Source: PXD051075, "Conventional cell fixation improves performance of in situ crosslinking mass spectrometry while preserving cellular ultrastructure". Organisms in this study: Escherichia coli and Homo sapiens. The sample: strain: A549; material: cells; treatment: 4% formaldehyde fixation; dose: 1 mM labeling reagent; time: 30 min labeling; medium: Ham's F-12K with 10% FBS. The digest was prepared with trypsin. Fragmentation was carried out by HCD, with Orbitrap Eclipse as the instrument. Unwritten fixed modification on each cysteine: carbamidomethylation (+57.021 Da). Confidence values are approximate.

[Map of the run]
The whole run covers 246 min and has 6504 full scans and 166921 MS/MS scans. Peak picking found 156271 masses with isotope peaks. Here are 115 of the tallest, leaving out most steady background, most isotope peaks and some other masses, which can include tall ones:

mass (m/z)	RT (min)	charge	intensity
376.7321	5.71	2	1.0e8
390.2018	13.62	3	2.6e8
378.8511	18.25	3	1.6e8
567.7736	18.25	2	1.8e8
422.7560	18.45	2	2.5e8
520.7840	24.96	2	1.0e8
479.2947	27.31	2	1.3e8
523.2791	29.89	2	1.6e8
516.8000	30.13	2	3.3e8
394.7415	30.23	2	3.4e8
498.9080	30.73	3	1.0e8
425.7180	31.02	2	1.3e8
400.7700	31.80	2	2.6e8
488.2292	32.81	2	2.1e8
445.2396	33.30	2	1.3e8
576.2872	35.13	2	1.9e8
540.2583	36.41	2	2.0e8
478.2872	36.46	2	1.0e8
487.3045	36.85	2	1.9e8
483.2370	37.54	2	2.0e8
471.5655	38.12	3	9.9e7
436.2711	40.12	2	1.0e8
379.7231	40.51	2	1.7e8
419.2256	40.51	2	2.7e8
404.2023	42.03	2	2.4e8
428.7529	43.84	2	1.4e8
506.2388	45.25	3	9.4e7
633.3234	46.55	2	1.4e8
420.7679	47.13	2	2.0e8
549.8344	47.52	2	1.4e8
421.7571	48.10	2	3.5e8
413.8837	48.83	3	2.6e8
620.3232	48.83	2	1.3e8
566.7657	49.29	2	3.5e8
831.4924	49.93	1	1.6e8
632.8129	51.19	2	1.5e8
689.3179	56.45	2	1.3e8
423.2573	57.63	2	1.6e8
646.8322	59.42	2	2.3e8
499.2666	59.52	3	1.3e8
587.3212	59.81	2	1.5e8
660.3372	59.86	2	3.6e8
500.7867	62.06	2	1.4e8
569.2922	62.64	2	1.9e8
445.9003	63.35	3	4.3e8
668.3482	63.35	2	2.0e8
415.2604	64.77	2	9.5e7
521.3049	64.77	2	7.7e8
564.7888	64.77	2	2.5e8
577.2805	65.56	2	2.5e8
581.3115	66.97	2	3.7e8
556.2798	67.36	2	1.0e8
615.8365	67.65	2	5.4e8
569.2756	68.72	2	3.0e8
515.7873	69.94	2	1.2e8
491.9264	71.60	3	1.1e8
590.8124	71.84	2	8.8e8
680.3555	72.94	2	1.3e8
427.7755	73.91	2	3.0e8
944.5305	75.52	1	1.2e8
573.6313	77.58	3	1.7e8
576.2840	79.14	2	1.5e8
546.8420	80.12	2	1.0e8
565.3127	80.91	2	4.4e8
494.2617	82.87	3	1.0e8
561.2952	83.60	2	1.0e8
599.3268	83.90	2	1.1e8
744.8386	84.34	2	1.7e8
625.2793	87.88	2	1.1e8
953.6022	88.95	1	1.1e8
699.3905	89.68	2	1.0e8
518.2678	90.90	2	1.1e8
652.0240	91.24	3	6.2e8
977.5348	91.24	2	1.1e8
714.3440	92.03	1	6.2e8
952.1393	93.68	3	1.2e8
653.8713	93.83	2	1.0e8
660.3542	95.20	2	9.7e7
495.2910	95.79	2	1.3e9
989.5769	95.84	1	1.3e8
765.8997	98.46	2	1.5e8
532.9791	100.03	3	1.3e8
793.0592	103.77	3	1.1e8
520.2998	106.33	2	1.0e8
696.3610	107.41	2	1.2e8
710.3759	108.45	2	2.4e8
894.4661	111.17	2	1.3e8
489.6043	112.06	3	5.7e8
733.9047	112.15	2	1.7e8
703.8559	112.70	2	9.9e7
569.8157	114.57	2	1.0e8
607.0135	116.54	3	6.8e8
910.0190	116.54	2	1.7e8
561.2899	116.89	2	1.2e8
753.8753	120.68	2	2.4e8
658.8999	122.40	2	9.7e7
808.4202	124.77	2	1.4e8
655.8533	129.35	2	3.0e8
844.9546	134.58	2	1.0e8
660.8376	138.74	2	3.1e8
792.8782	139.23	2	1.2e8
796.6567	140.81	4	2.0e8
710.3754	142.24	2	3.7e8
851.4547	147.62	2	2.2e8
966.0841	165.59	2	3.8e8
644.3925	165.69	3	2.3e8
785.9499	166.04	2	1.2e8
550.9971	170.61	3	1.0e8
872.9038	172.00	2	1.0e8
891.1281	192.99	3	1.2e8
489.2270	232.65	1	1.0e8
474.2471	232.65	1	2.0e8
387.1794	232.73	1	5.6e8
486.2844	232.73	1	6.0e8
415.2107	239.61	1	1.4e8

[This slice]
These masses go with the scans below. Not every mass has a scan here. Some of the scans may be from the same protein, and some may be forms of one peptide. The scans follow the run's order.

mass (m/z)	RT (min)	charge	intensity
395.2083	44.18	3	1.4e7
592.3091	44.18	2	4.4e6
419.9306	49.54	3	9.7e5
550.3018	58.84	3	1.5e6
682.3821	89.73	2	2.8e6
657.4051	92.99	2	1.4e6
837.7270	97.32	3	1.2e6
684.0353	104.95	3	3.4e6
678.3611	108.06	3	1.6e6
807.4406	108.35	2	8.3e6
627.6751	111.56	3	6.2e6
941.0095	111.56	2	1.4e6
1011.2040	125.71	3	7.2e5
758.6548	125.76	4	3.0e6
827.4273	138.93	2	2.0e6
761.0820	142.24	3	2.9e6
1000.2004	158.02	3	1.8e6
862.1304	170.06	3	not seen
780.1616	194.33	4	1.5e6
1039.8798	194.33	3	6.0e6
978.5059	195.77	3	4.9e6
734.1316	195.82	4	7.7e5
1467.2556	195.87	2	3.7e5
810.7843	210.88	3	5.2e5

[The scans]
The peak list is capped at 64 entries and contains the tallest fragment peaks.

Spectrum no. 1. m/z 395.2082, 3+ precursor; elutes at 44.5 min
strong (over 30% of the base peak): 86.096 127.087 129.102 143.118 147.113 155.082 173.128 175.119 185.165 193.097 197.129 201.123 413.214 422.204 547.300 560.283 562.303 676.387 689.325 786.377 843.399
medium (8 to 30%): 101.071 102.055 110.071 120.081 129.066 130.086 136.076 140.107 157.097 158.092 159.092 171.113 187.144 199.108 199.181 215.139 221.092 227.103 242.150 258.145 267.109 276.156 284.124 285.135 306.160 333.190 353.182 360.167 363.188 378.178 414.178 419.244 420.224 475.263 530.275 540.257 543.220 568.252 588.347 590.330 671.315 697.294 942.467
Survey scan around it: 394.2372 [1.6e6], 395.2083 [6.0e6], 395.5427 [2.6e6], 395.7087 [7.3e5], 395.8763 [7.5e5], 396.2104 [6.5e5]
Assigned peaks: 147.113 (y1), 276.156 (y2), 413.214 (y3), 560.283 (y4), 689.325 (y5), 786.377 (y6), 843.399 (y7), 422.204 (y7^2), 942.467 (y8), 129.066 (b2), 242.150 (b3), 129.102 (y1-H2O), 130.086 (y1-NH3), 258.145 (y2-H2O), 671.315 (y5-H2O), 101.071 (a2), 284.124 (internal GPE), 414.178 (internal EFH), 543.220 (internal EFHE), 86.096 (immonium L/I), 102.055 (immonium E), 110.071 (immonium H), 120.081 (immonium F)
Shortlist: {"AGLVGPEFHEK": "secure"}

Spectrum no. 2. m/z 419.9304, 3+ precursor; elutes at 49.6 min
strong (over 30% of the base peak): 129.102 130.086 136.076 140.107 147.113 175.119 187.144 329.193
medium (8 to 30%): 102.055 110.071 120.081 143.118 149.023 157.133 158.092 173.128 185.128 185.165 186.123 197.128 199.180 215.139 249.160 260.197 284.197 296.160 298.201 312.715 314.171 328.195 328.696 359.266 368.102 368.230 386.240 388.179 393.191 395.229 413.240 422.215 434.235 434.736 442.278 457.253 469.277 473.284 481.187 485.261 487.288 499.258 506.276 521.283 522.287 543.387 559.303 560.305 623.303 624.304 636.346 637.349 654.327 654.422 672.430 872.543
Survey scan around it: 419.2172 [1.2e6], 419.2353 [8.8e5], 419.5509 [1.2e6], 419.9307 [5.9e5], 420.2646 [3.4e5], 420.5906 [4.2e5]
Assigned peaks: 147.113 (y1), 260.197 (y2), 359.266 (y3), 543.387 (y4), 672.430 (y5), 872.543 (y7), 386.240 (b4), 487.288 (b5), 129.102 (y1-H2O), 130.086 (y1-NH3), 654.422 (y5-H2O), 368.230 (b4-H2O), 469.277 (b5-H2O), 102.055 (immonium E)
Shortlist: {"TGKVTVEK(prop)VIK": "probable"}

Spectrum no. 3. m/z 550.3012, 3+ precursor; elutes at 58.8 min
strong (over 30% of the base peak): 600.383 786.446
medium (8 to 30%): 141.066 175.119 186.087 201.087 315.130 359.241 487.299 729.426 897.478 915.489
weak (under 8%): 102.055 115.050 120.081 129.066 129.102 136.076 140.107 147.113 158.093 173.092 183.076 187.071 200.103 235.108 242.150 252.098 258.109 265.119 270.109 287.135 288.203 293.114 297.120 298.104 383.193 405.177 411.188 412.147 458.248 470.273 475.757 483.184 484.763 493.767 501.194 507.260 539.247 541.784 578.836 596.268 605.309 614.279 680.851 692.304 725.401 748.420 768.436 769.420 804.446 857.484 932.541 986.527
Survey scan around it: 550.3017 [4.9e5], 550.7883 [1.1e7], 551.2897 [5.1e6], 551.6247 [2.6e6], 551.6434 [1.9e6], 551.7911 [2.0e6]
Assigned peaks: 147.113 (y1), 804.446 (y7), 932.541 (y8), 725.401 (y12^2), 200.103 (b2), 129.102 (y1-H2O), 578.836 (y10-NH3^2), 183.076 (b2-NH3), 405.177 (internal QFE), 102.055 (immonium E), 120.081 (immonium F)
Shortlist: {"AQFEQLKDGK(prop)TTVK": "outside chance", "AQFEQLK(prop)DGKTTVK": "outside chance"}

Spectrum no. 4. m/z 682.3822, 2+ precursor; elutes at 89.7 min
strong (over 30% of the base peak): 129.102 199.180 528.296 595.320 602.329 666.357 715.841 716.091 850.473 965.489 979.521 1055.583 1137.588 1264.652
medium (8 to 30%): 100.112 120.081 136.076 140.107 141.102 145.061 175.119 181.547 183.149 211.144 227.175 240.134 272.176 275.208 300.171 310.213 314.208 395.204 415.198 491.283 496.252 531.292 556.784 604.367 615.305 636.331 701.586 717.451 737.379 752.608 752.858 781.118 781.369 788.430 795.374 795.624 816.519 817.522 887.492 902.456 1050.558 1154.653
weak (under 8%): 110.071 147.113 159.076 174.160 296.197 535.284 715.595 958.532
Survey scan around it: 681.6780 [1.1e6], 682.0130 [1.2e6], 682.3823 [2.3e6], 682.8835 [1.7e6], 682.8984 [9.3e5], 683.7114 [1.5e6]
Assigned peaks: 175.119 (y1), 395.204 (y3), 496.252 (y4), 595.320 (y5), 666.357 (y6), 850.473 (y7), 979.521 (y8), 1050.558 (y9), 1137.588 (y10), 227.175 (b2), 314.208 (b3), 296.197 (b3-H2O), 199.180 (a2), 136.076 (immonium Y)
Shortlist: {"LLSAEK(prop)AVTGYR": "probable"}

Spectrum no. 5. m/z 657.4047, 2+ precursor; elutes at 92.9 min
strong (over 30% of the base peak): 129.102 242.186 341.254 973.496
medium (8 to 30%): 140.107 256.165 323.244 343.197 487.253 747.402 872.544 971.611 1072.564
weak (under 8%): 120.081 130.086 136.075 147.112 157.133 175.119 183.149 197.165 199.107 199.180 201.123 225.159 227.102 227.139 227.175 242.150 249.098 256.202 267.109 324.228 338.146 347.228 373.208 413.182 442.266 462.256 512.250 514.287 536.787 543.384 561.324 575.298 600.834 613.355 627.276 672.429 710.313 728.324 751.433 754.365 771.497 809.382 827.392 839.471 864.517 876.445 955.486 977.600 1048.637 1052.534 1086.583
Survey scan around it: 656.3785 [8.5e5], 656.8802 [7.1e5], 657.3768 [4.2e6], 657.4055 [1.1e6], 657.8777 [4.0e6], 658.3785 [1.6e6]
Assigned peaks: 147.112 (y1), 543.384 (y4), 672.429 (y5), 771.497 (y6), 872.544 (y7), 971.611 (y8), 343.197 (b3), 442.266 (b4), 129.102 (y1-H2O), 130.086 (y1-NH3), 242.186 (y2-H2O), 341.254 (y3-H2O)
Shortlist: {"TGK(prop)VTVEK(prop)VIK": "uncertain"}

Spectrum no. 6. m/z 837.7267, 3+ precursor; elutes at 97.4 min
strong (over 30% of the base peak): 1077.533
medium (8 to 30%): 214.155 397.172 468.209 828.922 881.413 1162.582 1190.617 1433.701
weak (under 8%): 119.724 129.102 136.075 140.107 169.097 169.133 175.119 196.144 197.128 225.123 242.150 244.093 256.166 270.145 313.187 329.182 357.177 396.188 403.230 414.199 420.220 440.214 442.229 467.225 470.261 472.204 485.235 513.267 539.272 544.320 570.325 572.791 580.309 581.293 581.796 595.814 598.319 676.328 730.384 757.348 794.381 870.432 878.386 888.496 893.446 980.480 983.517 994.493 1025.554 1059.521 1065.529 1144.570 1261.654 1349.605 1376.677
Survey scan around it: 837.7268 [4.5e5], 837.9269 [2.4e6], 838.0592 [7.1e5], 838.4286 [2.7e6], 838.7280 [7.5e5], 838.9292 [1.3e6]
Assigned peaks: 175.119 (y1), 544.320 (y4), 730.384 (y6), 893.446 (y7), 994.493 (y8), 1065.529 (y9), 1162.582 (y10), 581.796 (y10^2), 442.229 (b4), 513.267 (b5), 676.328 (b6), 878.386 (b8), 1144.570 (y10-H2O), 572.791 (y10-H2O^2), 136.075 (immonium Y)
Shortlist: {"ADAK(prop)AYSDPSTGEPATYGELQQR": "probable"}

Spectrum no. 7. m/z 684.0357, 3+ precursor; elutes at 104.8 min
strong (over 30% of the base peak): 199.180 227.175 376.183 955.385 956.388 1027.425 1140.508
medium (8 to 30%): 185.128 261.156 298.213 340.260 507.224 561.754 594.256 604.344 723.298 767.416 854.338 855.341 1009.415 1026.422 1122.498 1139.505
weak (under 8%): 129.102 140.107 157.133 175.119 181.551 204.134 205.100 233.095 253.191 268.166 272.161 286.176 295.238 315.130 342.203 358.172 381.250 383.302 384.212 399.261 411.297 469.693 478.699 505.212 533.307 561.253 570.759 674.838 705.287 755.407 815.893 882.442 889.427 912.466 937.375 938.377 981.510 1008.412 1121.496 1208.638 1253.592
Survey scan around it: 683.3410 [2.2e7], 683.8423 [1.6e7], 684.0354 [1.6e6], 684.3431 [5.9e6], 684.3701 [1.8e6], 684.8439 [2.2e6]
Assigned peaks: 175.119 (y1), 767.416 (y6), 384.212 (y6^2), 882.442 (y7), 981.510 (y8), 1208.638 (y11), 755.407 (y14^2), 912.466 (y17^2), 227.175 (b2), 342.203 (b3), 199.180 (a2), 315.130 (internal DAQ)
Shortlist: {"LLDAQLSTGGIVDPSK(prop)SHR": "outside chance"}

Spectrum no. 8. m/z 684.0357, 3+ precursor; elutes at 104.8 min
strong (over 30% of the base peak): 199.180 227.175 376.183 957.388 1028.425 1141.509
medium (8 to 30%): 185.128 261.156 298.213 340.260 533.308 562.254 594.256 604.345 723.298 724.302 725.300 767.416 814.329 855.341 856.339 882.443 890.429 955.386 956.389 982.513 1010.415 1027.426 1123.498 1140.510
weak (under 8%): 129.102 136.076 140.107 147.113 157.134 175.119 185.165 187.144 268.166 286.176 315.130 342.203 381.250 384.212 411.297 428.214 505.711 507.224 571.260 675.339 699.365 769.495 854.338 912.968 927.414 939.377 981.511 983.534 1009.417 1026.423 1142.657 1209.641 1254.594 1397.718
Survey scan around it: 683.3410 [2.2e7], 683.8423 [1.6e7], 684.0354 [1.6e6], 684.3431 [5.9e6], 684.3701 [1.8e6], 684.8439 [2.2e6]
Assigned peaks: 175.119 (y1), 767.416 (y6), 384.212 (y6^2), 882.443 (y7), 981.511 (y8), 227.175 (b2), 342.203 (b3), 199.180 (a2), 315.130 (internal DAQ), 428.214 (internal LDAQ), 982.513 (y8 isotope)
Shortlist: {"LLDAQLSTGGIVDPSK(prop)SHR": "outside chance"}

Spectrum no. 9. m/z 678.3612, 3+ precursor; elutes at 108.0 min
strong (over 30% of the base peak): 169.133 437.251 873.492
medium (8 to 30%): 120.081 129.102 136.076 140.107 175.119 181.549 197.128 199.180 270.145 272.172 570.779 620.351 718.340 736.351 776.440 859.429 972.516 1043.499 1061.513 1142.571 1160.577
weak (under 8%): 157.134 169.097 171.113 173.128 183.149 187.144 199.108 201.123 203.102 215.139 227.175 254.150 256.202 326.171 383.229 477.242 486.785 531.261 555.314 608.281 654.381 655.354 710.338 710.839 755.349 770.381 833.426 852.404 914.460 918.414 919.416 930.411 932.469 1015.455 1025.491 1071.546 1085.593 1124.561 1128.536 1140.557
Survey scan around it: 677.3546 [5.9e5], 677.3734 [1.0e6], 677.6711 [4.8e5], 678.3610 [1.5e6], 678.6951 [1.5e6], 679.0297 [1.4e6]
Assigned peaks: 175.119 (y1), 620.351 (y5), 776.440 (y7), 873.492 (y8), 437.251 (y8^2), 486.785 (y9^2), 736.351 (b6), 932.469 (b8), 1061.513 (b9), 531.261 (b9^2), 1160.577 (b10), 718.340 (b6-H2O), 914.460 (b8-H2O), 1043.499 (b9-H2O), 1142.571 (b10-H2O), 203.102 (a2), 169.133 (internal PV-CO), 171.113 (internal TP-CO), 197.128 (internal PV), 199.108 (internal TP), 254.150 (internal PVG), 326.171 (internal PVE), 120.081 (immonium F)
Shortlist: {"ETFEKTPVEVPVGGFK(prop)GR": "uncertain"}

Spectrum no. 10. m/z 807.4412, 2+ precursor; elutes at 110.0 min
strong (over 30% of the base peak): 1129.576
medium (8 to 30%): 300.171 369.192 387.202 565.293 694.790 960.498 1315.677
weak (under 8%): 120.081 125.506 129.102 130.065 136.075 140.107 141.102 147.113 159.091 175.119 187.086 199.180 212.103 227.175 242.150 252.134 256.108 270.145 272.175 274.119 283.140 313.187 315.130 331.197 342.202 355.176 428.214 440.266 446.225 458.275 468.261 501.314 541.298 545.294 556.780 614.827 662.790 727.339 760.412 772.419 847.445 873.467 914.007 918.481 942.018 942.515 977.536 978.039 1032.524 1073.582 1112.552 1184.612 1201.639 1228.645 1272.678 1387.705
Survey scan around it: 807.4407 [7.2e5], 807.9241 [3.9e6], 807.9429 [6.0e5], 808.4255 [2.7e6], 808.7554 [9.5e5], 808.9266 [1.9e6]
Assigned peaks: 147.113 (y1), 331.197 (y3), 446.225 (y4), 545.294 (y5), 772.419 (y8), 873.467 (y9), 960.498 (y10), 1073.582 (y11), 1201.639 (y12), 1272.678 (y13), 1387.705 (y14), 227.175 (b2), 342.202 (b3), 541.298 (b5), 129.102 (y1-H2O), 313.187 (y3-H2O), 428.214 (y4-H2O), 1184.612 (y12-NH3), 199.180 (a2)
Shortlist: {"LLDAQLSTGGIVDPSK": "secure"}

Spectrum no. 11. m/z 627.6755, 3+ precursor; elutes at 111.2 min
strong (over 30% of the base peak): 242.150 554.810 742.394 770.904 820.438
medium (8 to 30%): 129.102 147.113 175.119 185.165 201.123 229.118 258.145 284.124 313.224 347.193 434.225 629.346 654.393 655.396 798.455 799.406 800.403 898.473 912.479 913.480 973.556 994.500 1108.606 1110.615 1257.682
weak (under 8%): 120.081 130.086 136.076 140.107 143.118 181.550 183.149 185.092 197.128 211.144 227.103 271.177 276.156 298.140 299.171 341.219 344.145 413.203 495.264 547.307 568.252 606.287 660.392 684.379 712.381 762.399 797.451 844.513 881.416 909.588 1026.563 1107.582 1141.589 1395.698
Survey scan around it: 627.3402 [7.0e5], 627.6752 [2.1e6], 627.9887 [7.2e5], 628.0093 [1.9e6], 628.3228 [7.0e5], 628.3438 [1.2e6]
Compared with scan 1, the neutral mass is about 697.40 Da heavier. Shared peaks include that scan's b3, y1 and y2. Moved by the same mass, divided by the ion's charge: scan 1's y3 to 1110.615 (y9 here), y4 to 1257.682 (y10 here), y7^2 to 770.904 (y13^2 here).
Assigned peaks: 147.113 (y1), 276.156 (y2), 347.193 (y3), 434.225 (y4), 547.307 (y5), 660.392 (y6), 844.513 (y7), 973.556 (y8), 1110.615 (y9), 1257.682 (y10), 629.346 (y10^2), 742.394 (y12^2), 770.904 (y13^2), 820.438 (y14^2), 242.150 (b3), 341.219 (b4), 129.102 (y1-H2O), 130.086 (y1-NH3), 258.145 (y2-H2O), 313.224 (a4), 201.123 (internal LS), 227.103 (internal PE), 284.124 (internal GPE), 120.081 (immonium F)
Shortlist: {"AGLVGPEFHEK(prop)LLSAEK": "probable"}

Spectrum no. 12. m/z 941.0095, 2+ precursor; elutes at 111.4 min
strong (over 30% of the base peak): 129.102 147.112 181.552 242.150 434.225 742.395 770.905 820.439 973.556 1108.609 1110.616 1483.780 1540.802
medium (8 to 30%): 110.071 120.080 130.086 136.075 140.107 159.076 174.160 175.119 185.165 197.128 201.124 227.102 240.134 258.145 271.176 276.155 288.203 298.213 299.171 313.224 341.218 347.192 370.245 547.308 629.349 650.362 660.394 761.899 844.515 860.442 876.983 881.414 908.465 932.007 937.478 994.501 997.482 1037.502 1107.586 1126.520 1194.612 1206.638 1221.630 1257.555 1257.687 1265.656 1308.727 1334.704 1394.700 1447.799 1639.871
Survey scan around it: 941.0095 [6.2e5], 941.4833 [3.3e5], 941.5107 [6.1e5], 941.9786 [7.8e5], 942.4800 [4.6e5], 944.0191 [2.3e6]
Same neutral mass as scan 11, in a different charge state and at about the same time. The peaks in common include that scan's y7, y8, y9, y10, y10^2, y12^2, y13^2 and y14^2.
Assigned peaks: 147.112 (y1), 276.155 (y2), 347.192 (y3), 434.225 (y4), 547.308 (y5), 660.394 (y6), 844.515 (y7), 973.556 (y8), 1110.616 (y9), 1257.687 (y10), 629.349 (y10^2), 1483.780 (y12), 742.395 (y12^2), 1540.802 (y13), 770.905 (y13^2), 1639.871 (y14), 820.439 (y14^2), 876.983 (y15^2), 242.150 (b3), 341.218 (b4), 908.465 (b9), 1037.502 (b10), 1221.630 (b11), 1334.704 (b12), 1447.799 (b13), 129.102 (y1-H2O), 130.086 (y1-NH3), 258.145 (y2-H2O), 761.899 (y13-H2O^2), 313.224 (a4), 932.007 (parent-H2O^2), 159.076 (internal SA), 201.124 (internal LS), 227.102 (internal PE), 298.213 (internal K(prop)L), 110.071 (immonium H), 120.080 (immonium F)
Shortlist: {"AGLVGPEFHEK(prop)LLSAEK": "probable"}

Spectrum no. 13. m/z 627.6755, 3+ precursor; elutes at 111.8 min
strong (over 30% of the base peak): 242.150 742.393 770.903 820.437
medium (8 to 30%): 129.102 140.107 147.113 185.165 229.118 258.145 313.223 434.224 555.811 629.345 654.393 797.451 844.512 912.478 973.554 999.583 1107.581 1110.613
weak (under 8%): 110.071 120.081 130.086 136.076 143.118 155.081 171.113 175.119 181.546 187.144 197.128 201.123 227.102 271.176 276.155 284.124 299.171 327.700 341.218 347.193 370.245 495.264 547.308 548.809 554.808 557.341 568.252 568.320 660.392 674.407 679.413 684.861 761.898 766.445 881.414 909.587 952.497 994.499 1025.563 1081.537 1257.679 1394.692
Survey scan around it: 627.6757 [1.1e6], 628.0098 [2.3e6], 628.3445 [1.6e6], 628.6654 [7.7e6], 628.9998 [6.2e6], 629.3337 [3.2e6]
Same precursor as scan 11. Recurring here: scan 11's y7, y8, y9, y10, y10^2, y12^2, y13^2 and y14^2.
Assigned peaks: 147.113 (y1), 276.155 (y2), 347.193 (y3), 434.224 (y4), 547.308 (y5), 660.392 (y6), 844.512 (y7), 973.554 (y8), 1110.613 (y9), 555.811 (y9^2), 1257.679 (y10), 629.345 (y10^2), 742.393 (y12^2), 770.903 (y13^2), 820.437 (y14^2), 242.150 (b3), 341.218 (b4), 129.102 (y1-H2O), 130.086 (y1-NH3), 258.145 (y2-H2O), 684.861 (y11-H2O^2), 761.898 (y13-H2O^2), 313.223 (a4), 143.118 (internal GL-CO), 155.081 (internal GP), 171.113 (internal GL), 201.123 (internal LS), 227.102 (internal PE), 284.124 (internal GPE), 110.071 (immonium H), 120.081 (immonium F)
Shortlist: {"AGLVGPEFHEK(prop)LLSAEK": "probable"}

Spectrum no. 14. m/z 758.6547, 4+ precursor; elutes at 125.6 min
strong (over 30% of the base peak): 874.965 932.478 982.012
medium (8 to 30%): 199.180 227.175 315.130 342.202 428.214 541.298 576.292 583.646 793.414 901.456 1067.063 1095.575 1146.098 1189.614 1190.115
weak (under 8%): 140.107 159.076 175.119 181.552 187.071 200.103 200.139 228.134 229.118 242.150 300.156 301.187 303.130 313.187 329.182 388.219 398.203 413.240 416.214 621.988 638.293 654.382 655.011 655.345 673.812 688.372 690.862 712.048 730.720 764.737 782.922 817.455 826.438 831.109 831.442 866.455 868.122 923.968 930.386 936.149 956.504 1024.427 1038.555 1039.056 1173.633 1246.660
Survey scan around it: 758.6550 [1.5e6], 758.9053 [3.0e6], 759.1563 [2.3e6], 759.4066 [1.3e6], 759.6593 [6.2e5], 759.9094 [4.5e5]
Compared with scan 10, the neutral mass is about 1417.72 Da heavier. Recurring here: scan 10's b2, b3 and b5.
Assigned peaks: 175.119 (y1), 576.292 (y5), 901.456 (y8), 690.862 (y12^2), 782.922 (y13^2), 874.965 (y15^2), 583.646 (y15^3), 932.478 (y16^2), 621.988 (y16^3), 982.012 (y17^2), 655.011 (y17^3), 1038.555 (y18^2), 1067.063 (y19^2), 1095.575 (y20^2), 730.720 (y20^3), 1146.098 (y21^2), 1189.614 (y22^2), 793.414 (y22^3), 831.109 (y23^3), 227.175 (b2), 342.202 (b3), 413.240 (b4), 541.298 (b5), 654.382 (b6), 956.504 (b10), 866.455 (y15-NH3^2), 923.968 (y16-NH3^2), 199.180 (a2), 159.076 (internal TG), 187.071 (internal DA), 200.103 (internal AQ), 228.134 (internal GGI), 229.118 (internal LD), 242.150 (internal QL), 300.156 (internal LDA), 303.130 (internal STGG), 313.187 (internal AQL), 315.130 (internal DAQ), 329.182 (internal QLS), 428.214 (internal LDAQ), 655.345 (y17^3 isotope), 831.442 (y23^3 isotope), 1039.056 (y18^2 isotope), 1190.115 (y22^2 isotope)
Shortlist: {"LLDAQLSTGGIVDPSK(prop)SHRVPLDVACAR": "probable"}

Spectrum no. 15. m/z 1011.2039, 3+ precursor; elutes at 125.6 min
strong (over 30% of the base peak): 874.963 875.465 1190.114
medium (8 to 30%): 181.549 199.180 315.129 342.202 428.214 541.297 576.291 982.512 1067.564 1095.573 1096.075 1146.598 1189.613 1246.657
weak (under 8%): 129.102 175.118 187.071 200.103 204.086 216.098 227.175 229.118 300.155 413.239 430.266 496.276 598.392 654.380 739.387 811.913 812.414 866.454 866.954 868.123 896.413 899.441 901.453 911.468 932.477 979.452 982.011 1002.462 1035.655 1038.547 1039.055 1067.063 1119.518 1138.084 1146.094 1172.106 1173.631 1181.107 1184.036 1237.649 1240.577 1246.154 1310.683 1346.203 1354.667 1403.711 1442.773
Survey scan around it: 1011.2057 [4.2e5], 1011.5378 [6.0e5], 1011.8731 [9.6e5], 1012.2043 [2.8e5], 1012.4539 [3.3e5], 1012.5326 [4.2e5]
Same neutral mass as scan 14, at another charge and at about the same time. Shared peaks include that scan's y15^2, y16^2, y17^2, y18^2, y19^2, y20^2, y21^2 and y22^2.
Assigned peaks: 175.118 (y1), 576.291 (y5), 901.453 (y8), 874.963 (y15^2), 932.477 (y16^2), 982.011 (y17^2), 1038.547 (y18^2), 1067.063 (y19^2), 1095.573 (y20^2), 1146.094 (y21^2), 1189.613 (y22^2), 1246.154 (y23^2), 227.175 (b2), 342.202 (b3), 413.239 (b4), 541.297 (b5), 654.380 (b6), 982.512 (y9-H2O), 866.454 (y15-NH3^2), 1181.107 (y22-NH3^2), 1237.649 (y23-NH3^2), 199.180 (a2), 216.098 (internal TGG), 300.155 (internal LDA), 315.129 (internal DAQ), 428.214 (internal LDAQ), 496.276 (internal PLDVA), 866.954 (y15-NH3^2 isotope), 875.465 (y15^2 isotope), 1039.055 (y18^2 isotope), 1067.564 (y19^2 isotope), 1190.114 (y22^2 isotope)
Shortlist: {"LLDAQLSTGGIVDPSK(prop)SHRVPLDVACAR": "probable"}

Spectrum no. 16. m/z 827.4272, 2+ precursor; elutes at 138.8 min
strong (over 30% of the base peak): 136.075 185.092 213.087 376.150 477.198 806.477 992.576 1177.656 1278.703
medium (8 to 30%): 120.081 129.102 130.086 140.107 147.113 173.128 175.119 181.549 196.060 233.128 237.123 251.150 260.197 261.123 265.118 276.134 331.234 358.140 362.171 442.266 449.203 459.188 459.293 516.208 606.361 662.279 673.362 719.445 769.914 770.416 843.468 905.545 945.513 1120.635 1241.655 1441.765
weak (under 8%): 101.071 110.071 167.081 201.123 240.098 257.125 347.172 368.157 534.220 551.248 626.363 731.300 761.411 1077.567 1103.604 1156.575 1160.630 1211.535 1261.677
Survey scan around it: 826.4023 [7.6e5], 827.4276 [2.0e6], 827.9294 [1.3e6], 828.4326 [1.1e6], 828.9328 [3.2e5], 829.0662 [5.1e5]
Assigned peaks: 147.113 (y1), 260.197 (y2), 331.234 (y3), 459.293 (y4), 606.361 (y5), 719.445 (y6), 806.477 (y7), 905.545 (y8), 992.576 (y9), 1120.635 (y10), 1177.656 (y11), 1278.703 (y12), 1441.765 (y13), 769.914 (y14^2), 213.087 (b2), 376.150 (b3), 477.198 (b4), 534.220 (b5), 662.279 (b6), 129.102 (y1-H2O), 130.086 (y1-NH3), 442.266 (y4-NH3), 1103.604 (y10-NH3), 1160.630 (y11-NH3), 1261.677 (y12-NH3), 358.140 (b3-H2O), 459.188 (b4-H2O), 516.208 (b5-H2O), 731.300 (b7-H2O), 185.092 (a2), 449.203 (a4), 173.128 (internal SL-CO), 201.123 (internal SL), 233.128 (internal PY-CO), 237.123 (internal YT-CO), 261.123 (internal PY), 265.118 (internal YT), 276.134 (internal FQ), 347.172 (internal FQA), 362.171 (internal PYT), 101.071 (immonium Q), 120.081 (immonium F), 136.075 (immonium Y), 770.416 (y14^2 isotope)
Shortlist: {"DPYTGQSVSLFQALK": "secure"}

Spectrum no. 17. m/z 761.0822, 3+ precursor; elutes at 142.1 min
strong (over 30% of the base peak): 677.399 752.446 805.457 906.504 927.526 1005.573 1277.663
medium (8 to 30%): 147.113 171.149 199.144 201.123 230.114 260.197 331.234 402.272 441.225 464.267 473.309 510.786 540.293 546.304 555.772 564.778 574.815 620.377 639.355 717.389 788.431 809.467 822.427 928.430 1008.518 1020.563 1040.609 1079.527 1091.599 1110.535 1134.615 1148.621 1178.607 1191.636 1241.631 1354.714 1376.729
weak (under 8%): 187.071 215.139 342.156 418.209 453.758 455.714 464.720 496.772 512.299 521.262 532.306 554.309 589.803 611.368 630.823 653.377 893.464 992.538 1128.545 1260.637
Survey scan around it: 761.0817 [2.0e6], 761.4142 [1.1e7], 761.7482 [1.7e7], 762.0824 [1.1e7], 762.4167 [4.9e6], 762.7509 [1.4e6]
Assigned peaks: 717.389 (y6), 927.526 (y8), 464.267 (y8^2), 1040.609 (y9), 928.430 (b8), 464.720 (b8^2), 521.262 (b9^2), 1128.545 (b10), 564.778 (b10^2), 1241.631 (b11), 1354.714 (b12), 512.299 (y9-NH3^2), 455.714 (b8-H2O^2), 1110.535 (b10-H2O), 555.772 (b10-H2O^2)
Shortlist: {"CRPDQLTGLSLLPLSEK(prop)AAR": "outside chance"}

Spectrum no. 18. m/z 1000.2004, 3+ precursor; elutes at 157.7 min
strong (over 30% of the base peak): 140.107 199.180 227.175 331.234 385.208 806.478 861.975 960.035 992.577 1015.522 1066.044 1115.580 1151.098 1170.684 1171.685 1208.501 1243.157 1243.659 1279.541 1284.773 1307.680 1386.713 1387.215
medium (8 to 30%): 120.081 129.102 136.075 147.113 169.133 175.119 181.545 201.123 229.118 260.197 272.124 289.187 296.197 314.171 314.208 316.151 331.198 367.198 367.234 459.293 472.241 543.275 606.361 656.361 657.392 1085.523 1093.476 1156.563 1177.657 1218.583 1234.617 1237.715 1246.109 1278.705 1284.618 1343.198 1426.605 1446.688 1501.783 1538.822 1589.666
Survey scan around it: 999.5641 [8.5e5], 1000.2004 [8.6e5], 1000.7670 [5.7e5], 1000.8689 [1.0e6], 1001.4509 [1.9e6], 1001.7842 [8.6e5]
Against scan 16, this peptide measures about 1344.74 Da heavier. Recurring here: that scan's y2, y3, y4, y5, y7, y9, y11 and y12.
Assigned peaks: 147.113 (y1), 260.197 (y2), 331.234 (y3), 459.293 (y4), 606.361 (y5), 806.478 (y7), 992.577 (y9), 1177.657 (y11), 1278.705 (y12), 1538.822 (y14), 1015.522 (y18^2), 1066.044 (y19^2), 1115.580 (y20^2), 1151.098 (y21^2), 1243.157 (y22^2), 1307.680 (y23^2), 1343.198 (y24^2), 1386.713 (y25^2), 227.175 (b2), 314.208 (b3), 129.102 (y1-H2O), 296.197 (b3-H2O), 367.234 (b4-H2O), 199.180 (a2), 201.123 (internal LS), 314.171 (internal EK(prop)), 367.198 (internal AEK(prop)-H2O), 385.208 (internal AEK(prop)), 472.241 (internal SAEK(prop)), 120.081 (immonium F), 136.075 (immonium Y), 1243.659 (y22^2 isotope), 1387.215 (y25^2 isotope)
Shortlist: {"LLSAEK(prop)AVTGYRDPYTGQSVSLFQALK": "probable"}

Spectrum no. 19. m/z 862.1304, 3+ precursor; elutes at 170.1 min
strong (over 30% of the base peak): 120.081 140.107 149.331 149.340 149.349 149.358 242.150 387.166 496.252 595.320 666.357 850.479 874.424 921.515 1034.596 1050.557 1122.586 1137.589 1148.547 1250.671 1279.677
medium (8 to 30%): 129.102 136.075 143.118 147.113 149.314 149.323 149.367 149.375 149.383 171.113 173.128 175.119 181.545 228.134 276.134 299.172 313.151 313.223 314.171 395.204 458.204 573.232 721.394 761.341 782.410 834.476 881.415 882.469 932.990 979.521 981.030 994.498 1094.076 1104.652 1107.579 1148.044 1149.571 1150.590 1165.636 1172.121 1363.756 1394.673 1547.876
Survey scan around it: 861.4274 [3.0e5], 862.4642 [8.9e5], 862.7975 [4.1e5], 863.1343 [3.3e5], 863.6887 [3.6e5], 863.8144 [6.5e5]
Compared with scan 11, this peptide measures about 703.36 Da heavier. Shared peaks include scan 11's b3. Shifted by that mass: scan 11's y1 to 850.479 (y7 here), y2 to 979.521 (y8 here), y3 to 1050.557 (y9 here), y4 to 1137.589 (y10 here), y5 to 1250.671 (y11 here).
Assigned peaks: 175.119 (y1), 395.204 (y3), 496.252 (y4), 595.320 (y5), 666.357 (y6), 850.479 (y7), 979.521 (y8), 1050.557 (y9), 1137.589 (y10), 1250.671 (y11), 1363.756 (y12), 1547.876 (y13), 981.030 (y16^2), 1094.076 (y18^2), 1122.586 (y19^2), 1172.121 (y20^2), 242.150 (b3), 120.081 (immonium F), 136.075 (immonium Y)
Shortlist: {"AGLVGPEFHEK(prop)LLSAEK(prop)AVTGYR": "probable"}

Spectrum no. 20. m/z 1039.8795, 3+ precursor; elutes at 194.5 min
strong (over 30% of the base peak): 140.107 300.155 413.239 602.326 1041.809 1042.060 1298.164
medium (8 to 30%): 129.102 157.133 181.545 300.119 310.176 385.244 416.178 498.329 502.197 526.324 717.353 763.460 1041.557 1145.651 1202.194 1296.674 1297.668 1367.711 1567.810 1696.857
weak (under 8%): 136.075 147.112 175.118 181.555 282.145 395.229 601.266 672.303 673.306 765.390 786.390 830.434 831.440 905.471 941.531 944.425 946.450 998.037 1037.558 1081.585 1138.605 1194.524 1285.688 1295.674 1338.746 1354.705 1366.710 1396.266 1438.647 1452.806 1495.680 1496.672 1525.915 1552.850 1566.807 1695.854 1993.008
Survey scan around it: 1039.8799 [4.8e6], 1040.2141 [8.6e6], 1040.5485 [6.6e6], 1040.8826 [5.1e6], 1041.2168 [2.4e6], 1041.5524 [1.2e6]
Assigned peaks: 175.118 (y1), 602.326 (y6), 717.353 (y7), 830.434 (y8), 1295.674 (y13), 1366.710 (y14), 1081.585 (y22^2), 300.155 (b2), 413.239 (b3), 526.324 (b4), 1037.558 (y21-NH3^2), 282.145 (b2-H2O), 395.229 (b3-H2O), 1298.164 (b25-H2O^2), 157.133 (a1), 385.244 (a3), 498.329 (a4), 300.119 (internal PSD), 502.197 (internal PSDMA), 601.266 (internal PSDMAV), 831.440 (y8 isotope)
Shortlist: {"K(prop)DLLPSDMAVALLEAQAGTGHIIDPATSAR": "uncertain"}

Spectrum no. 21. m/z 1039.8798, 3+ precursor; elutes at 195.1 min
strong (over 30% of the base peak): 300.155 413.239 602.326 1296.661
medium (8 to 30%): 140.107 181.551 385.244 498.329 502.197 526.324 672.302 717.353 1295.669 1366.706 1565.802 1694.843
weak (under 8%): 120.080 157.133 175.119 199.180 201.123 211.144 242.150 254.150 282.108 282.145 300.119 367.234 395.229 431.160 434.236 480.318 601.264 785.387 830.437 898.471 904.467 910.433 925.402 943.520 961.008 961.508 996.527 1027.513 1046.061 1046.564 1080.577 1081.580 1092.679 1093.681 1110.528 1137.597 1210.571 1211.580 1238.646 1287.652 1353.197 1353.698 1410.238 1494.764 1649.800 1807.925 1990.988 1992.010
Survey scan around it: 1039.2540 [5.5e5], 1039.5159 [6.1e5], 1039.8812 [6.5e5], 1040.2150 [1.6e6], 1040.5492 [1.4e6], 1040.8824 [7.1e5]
Assigned peaks: 175.119 (y1), 434.236 (y4), 602.326 (y6), 717.353 (y7), 830.437 (y8), 943.520 (y9), 1080.577 (y10), 1137.597 (y11), 1238.646 (y12), 1295.669 (y13), 1366.706 (y14), 1494.764 (y15), 1565.802 (y16), 1694.843 (y17), 1807.925 (y18), 904.467 (y18^2), 961.008 (y19^2), 996.527 (y20^2), 1046.061 (y21^2), 1081.580 (y22^2), 1296.661 (y26^2), 1353.197 (y27^2), 300.155 (b2), 413.239 (b3), 526.324 (b4), 1027.513 (b9), 1287.652 (y26-H2O^2), 282.145 (b2-H2O), 395.229 (b3-H2O), 157.133 (a1), 385.244 (a3), 498.329 (a4), 211.144 (internal LP), 242.150 (internal AVA), 282.108 (internal PSD-H2O), 300.119 (internal PSD), 431.160 (internal PSDM), 502.197 (internal PSDMA), 601.264 (internal PSDMAV), 961.508 (y19^2 isotope), 1046.564 (y21^2 isotope), 1353.698 (y27^2 isotope)
Shortlist: {"K(prop)DLLPSDMAVALLEAQAGTGHIIDPATSAR": "probable"}

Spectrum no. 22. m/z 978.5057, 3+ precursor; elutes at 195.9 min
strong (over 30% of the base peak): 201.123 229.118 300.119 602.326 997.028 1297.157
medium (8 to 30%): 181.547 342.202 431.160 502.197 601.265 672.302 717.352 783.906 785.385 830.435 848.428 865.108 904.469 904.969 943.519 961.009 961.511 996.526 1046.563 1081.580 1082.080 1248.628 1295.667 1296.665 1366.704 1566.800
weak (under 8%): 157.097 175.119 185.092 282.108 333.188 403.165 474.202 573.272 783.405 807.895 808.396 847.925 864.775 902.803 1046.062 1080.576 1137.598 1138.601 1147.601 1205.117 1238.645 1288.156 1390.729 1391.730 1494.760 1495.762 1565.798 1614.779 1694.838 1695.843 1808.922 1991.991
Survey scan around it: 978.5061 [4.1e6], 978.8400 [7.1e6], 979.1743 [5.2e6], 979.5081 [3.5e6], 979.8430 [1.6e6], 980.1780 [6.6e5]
Against scan 21, this peptide measures about 184.12 Da lighter. Shared peaks include that scan's y16, y17, y18^2, y19^2, y20^2, y21^2, y22^2 and y26^2. Shifted by that mass: scan 21's b3 to 229.118 (b2 here), b4 to 342.202 (b3 here).
Assigned peaks: 175.119 (y1), 333.188 (y3), 602.326 (y6), 717.352 (y7), 830.435 (y8), 943.519 (y9), 1080.576 (y10), 1137.598 (y11), 1238.645 (y12), 1295.667 (y13), 1366.704 (y14), 1494.760 (y15), 1565.798 (y16), 783.405 (y16^2), 1694.838 (y17), 847.925 (y17^2), 904.469 (y18^2), 961.009 (y19^2), 996.526 (y20^2), 1046.062 (y21^2), 1081.580 (y22^2), 1296.665 (y26^2), 864.775 (y26^3), 229.118 (b2), 342.202 (b3), 201.123 (a2), 157.097 (internal PS-CO), 185.092 (internal PS), 282.108 (internal PSD-H2O), 300.119 (internal PSD), 431.160 (internal PSDM), 502.197 (internal PSDMA), 601.265 (internal PSDMAV), 783.906 (y16^2 isotope), 848.428 (y17^2 isotope), 904.969 (y18^2 isotope), 961.511 (y19^2 isotope), 997.028 (y20^2 isotope), 1046.563 (y21^2 isotope), 1082.080 (y22^2 isotope), 1138.601 (y11 isotope), 1297.157 (y26^2 isotope), 1495.762 (y15 isotope), 1566.800 (y16 isotope), 1695.843 (y17 isotope)
Shortlist: {"DLLPSDMAVALLEAQAGTGHIIDPATSAR": "secure"}

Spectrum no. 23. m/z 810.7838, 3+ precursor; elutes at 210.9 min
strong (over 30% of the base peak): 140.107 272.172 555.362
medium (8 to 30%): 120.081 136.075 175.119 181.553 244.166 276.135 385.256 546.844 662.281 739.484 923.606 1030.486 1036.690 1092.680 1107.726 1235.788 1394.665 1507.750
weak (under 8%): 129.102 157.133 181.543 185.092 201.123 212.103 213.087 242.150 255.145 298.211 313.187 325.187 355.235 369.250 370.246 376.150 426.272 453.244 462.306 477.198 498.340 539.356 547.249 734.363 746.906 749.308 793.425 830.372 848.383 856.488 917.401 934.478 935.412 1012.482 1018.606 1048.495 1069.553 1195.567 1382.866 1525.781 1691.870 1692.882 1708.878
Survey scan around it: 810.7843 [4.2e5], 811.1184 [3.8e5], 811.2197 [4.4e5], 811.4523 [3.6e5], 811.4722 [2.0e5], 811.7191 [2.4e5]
Against scan 16, the neutral mass is about 776.49 Da heavier. The peaks in common include that scan's b2, b3, b4 and b6. Shifted by that mass: scan 16's y1 to 923.606 (y7 here), y2 to 1036.690 (y8 here), y3 to 1107.726 (y9 here), y4 to 1235.788 (y10 here), y5 to 1382.866 (y11 here).
Assigned peaks: 175.119 (y1), 272.172 (y2), 385.256 (y3), 498.340 (y4), 555.362 (y5), 739.484 (y6), 370.246 (y6^2), 923.606 (y7), 462.306 (y7^2), 1036.690 (y8), 1107.726 (y9), 1235.788 (y10), 1382.866 (y11), 213.087 (b2), 376.150 (b3), 477.198 (b4), 662.281 (b6), 749.308 (b7), 848.383 (b8), 935.412 (b9), 1048.495 (b10), 1195.567 (b11), 1394.665 (b13), 1507.750 (b14), 1691.870 (b15), 255.145 (y2-NH3), 830.372 (b8-H2O), 917.401 (b9-H2O), 1030.486 (b10-H2O), 185.092 (a2), 201.123 (internal SL), 242.150 (internal K(prop)G), 276.135 (internal FQ), 298.211 (internal LK(prop)), 313.187 (internal QAL), 355.235 (internal K(prop)GL), 369.250 (internal K(prop)K(prop)), 426.272 (internal K(prop)K(prop)G), 539.356 (internal LK(prop)K(prop)G), 547.249 (internal PYTGQ), 120.081 (immonium F), 136.075 (immonium Y), 1692.882 (b15 isotope)
Shortlist: {"DPYTGQSVSLFQALK(prop)K(prop)GLIPR": "probable"}

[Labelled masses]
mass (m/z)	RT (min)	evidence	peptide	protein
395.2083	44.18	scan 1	AGLVGPEFHEK	PLEC
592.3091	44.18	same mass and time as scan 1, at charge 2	AGLVGPEFHEK	PLEC
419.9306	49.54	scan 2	TGKVTVEK(prop)VIK	PLEC
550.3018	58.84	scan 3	AQFEQLKDGK(prop)TTVK (only a guess)	PLEC, if the peptide is right
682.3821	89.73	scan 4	LLSAEK(prop)AVTGYR	PLEC
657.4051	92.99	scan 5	TGK(prop)VTVEK(prop)VIK (only a guess)	PLEC, if the peptide is right
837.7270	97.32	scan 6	ADAK(prop)AYSDPSTGEPATYGELQQR	PLEC
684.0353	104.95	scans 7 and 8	LLDAQLSTGGIVDPSK(prop)SHR (only a guess)	PLEC, if the peptide is right
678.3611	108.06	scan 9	ETFEKTPVEVPVGGFK(prop)GR (only a guess)	PLEC, if the peptide is right
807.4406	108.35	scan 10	LLDAQLSTGGIVDPSK	PLEC
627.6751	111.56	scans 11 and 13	AGLVGPEFHEK(prop)LLSAEK	PLEC
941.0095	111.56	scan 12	AGLVGPEFHEK(prop)LLSAEK	PLEC
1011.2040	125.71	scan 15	LLDAQLSTGGIVDPSK(prop)SHRVPLDVACAR	PLEC
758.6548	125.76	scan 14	LLDAQLSTGGIVDPSK(prop)SHRVPLDVACAR	PLEC
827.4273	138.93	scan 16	DPYTGQSVSLFQALK	PLEC
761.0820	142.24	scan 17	CRPDQLTGLSLLPLSEK(prop)AAR (only a guess)	PLEC, if the peptide is right
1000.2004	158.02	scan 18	LLSAEK(prop)AVTGYRDPYTGQSVSLFQALK	PLEC
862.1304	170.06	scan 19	AGLVGPEFHEK(prop)LLSAEK(prop)AVTGYR	PLEC
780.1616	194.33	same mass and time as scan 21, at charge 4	K(prop)DLLPSDMAVALLEAQAGTGHIIDPATSAR	PLEC
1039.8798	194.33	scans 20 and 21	K(prop)DLLPSDMAVALLEAQAGTGHIIDPATSAR	PLEC
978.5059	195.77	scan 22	DLLPSDMAVALLEAQAGTGHIIDPATSAR	PLEC
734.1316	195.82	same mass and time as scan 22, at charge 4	DLLPSDMAVALLEAQAGTGHIIDPATSAR	PLEC
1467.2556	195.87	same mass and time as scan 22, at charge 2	DLLPSDMAVALLEAQAGTGHIIDPATSAR	PLEC
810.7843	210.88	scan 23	DPYTGQSVSLFQALK(prop)K(prop)GLIPR	PLEC

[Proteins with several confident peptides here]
- Scans 1, 2, 4, 6, 10, 11, 12, 13, 14, 15, 16, 18, 19, 21, 22 and 23: 13 peptides of Plectin (PLEC, Q15149). These scans cover residues 3183-3212, 3221-3264, 3270-3297, 3313-3335 and 3413-3423 of its 4684 residues. Scans 3, 5, 7, 8, 9, 17 and 20 may belong here too.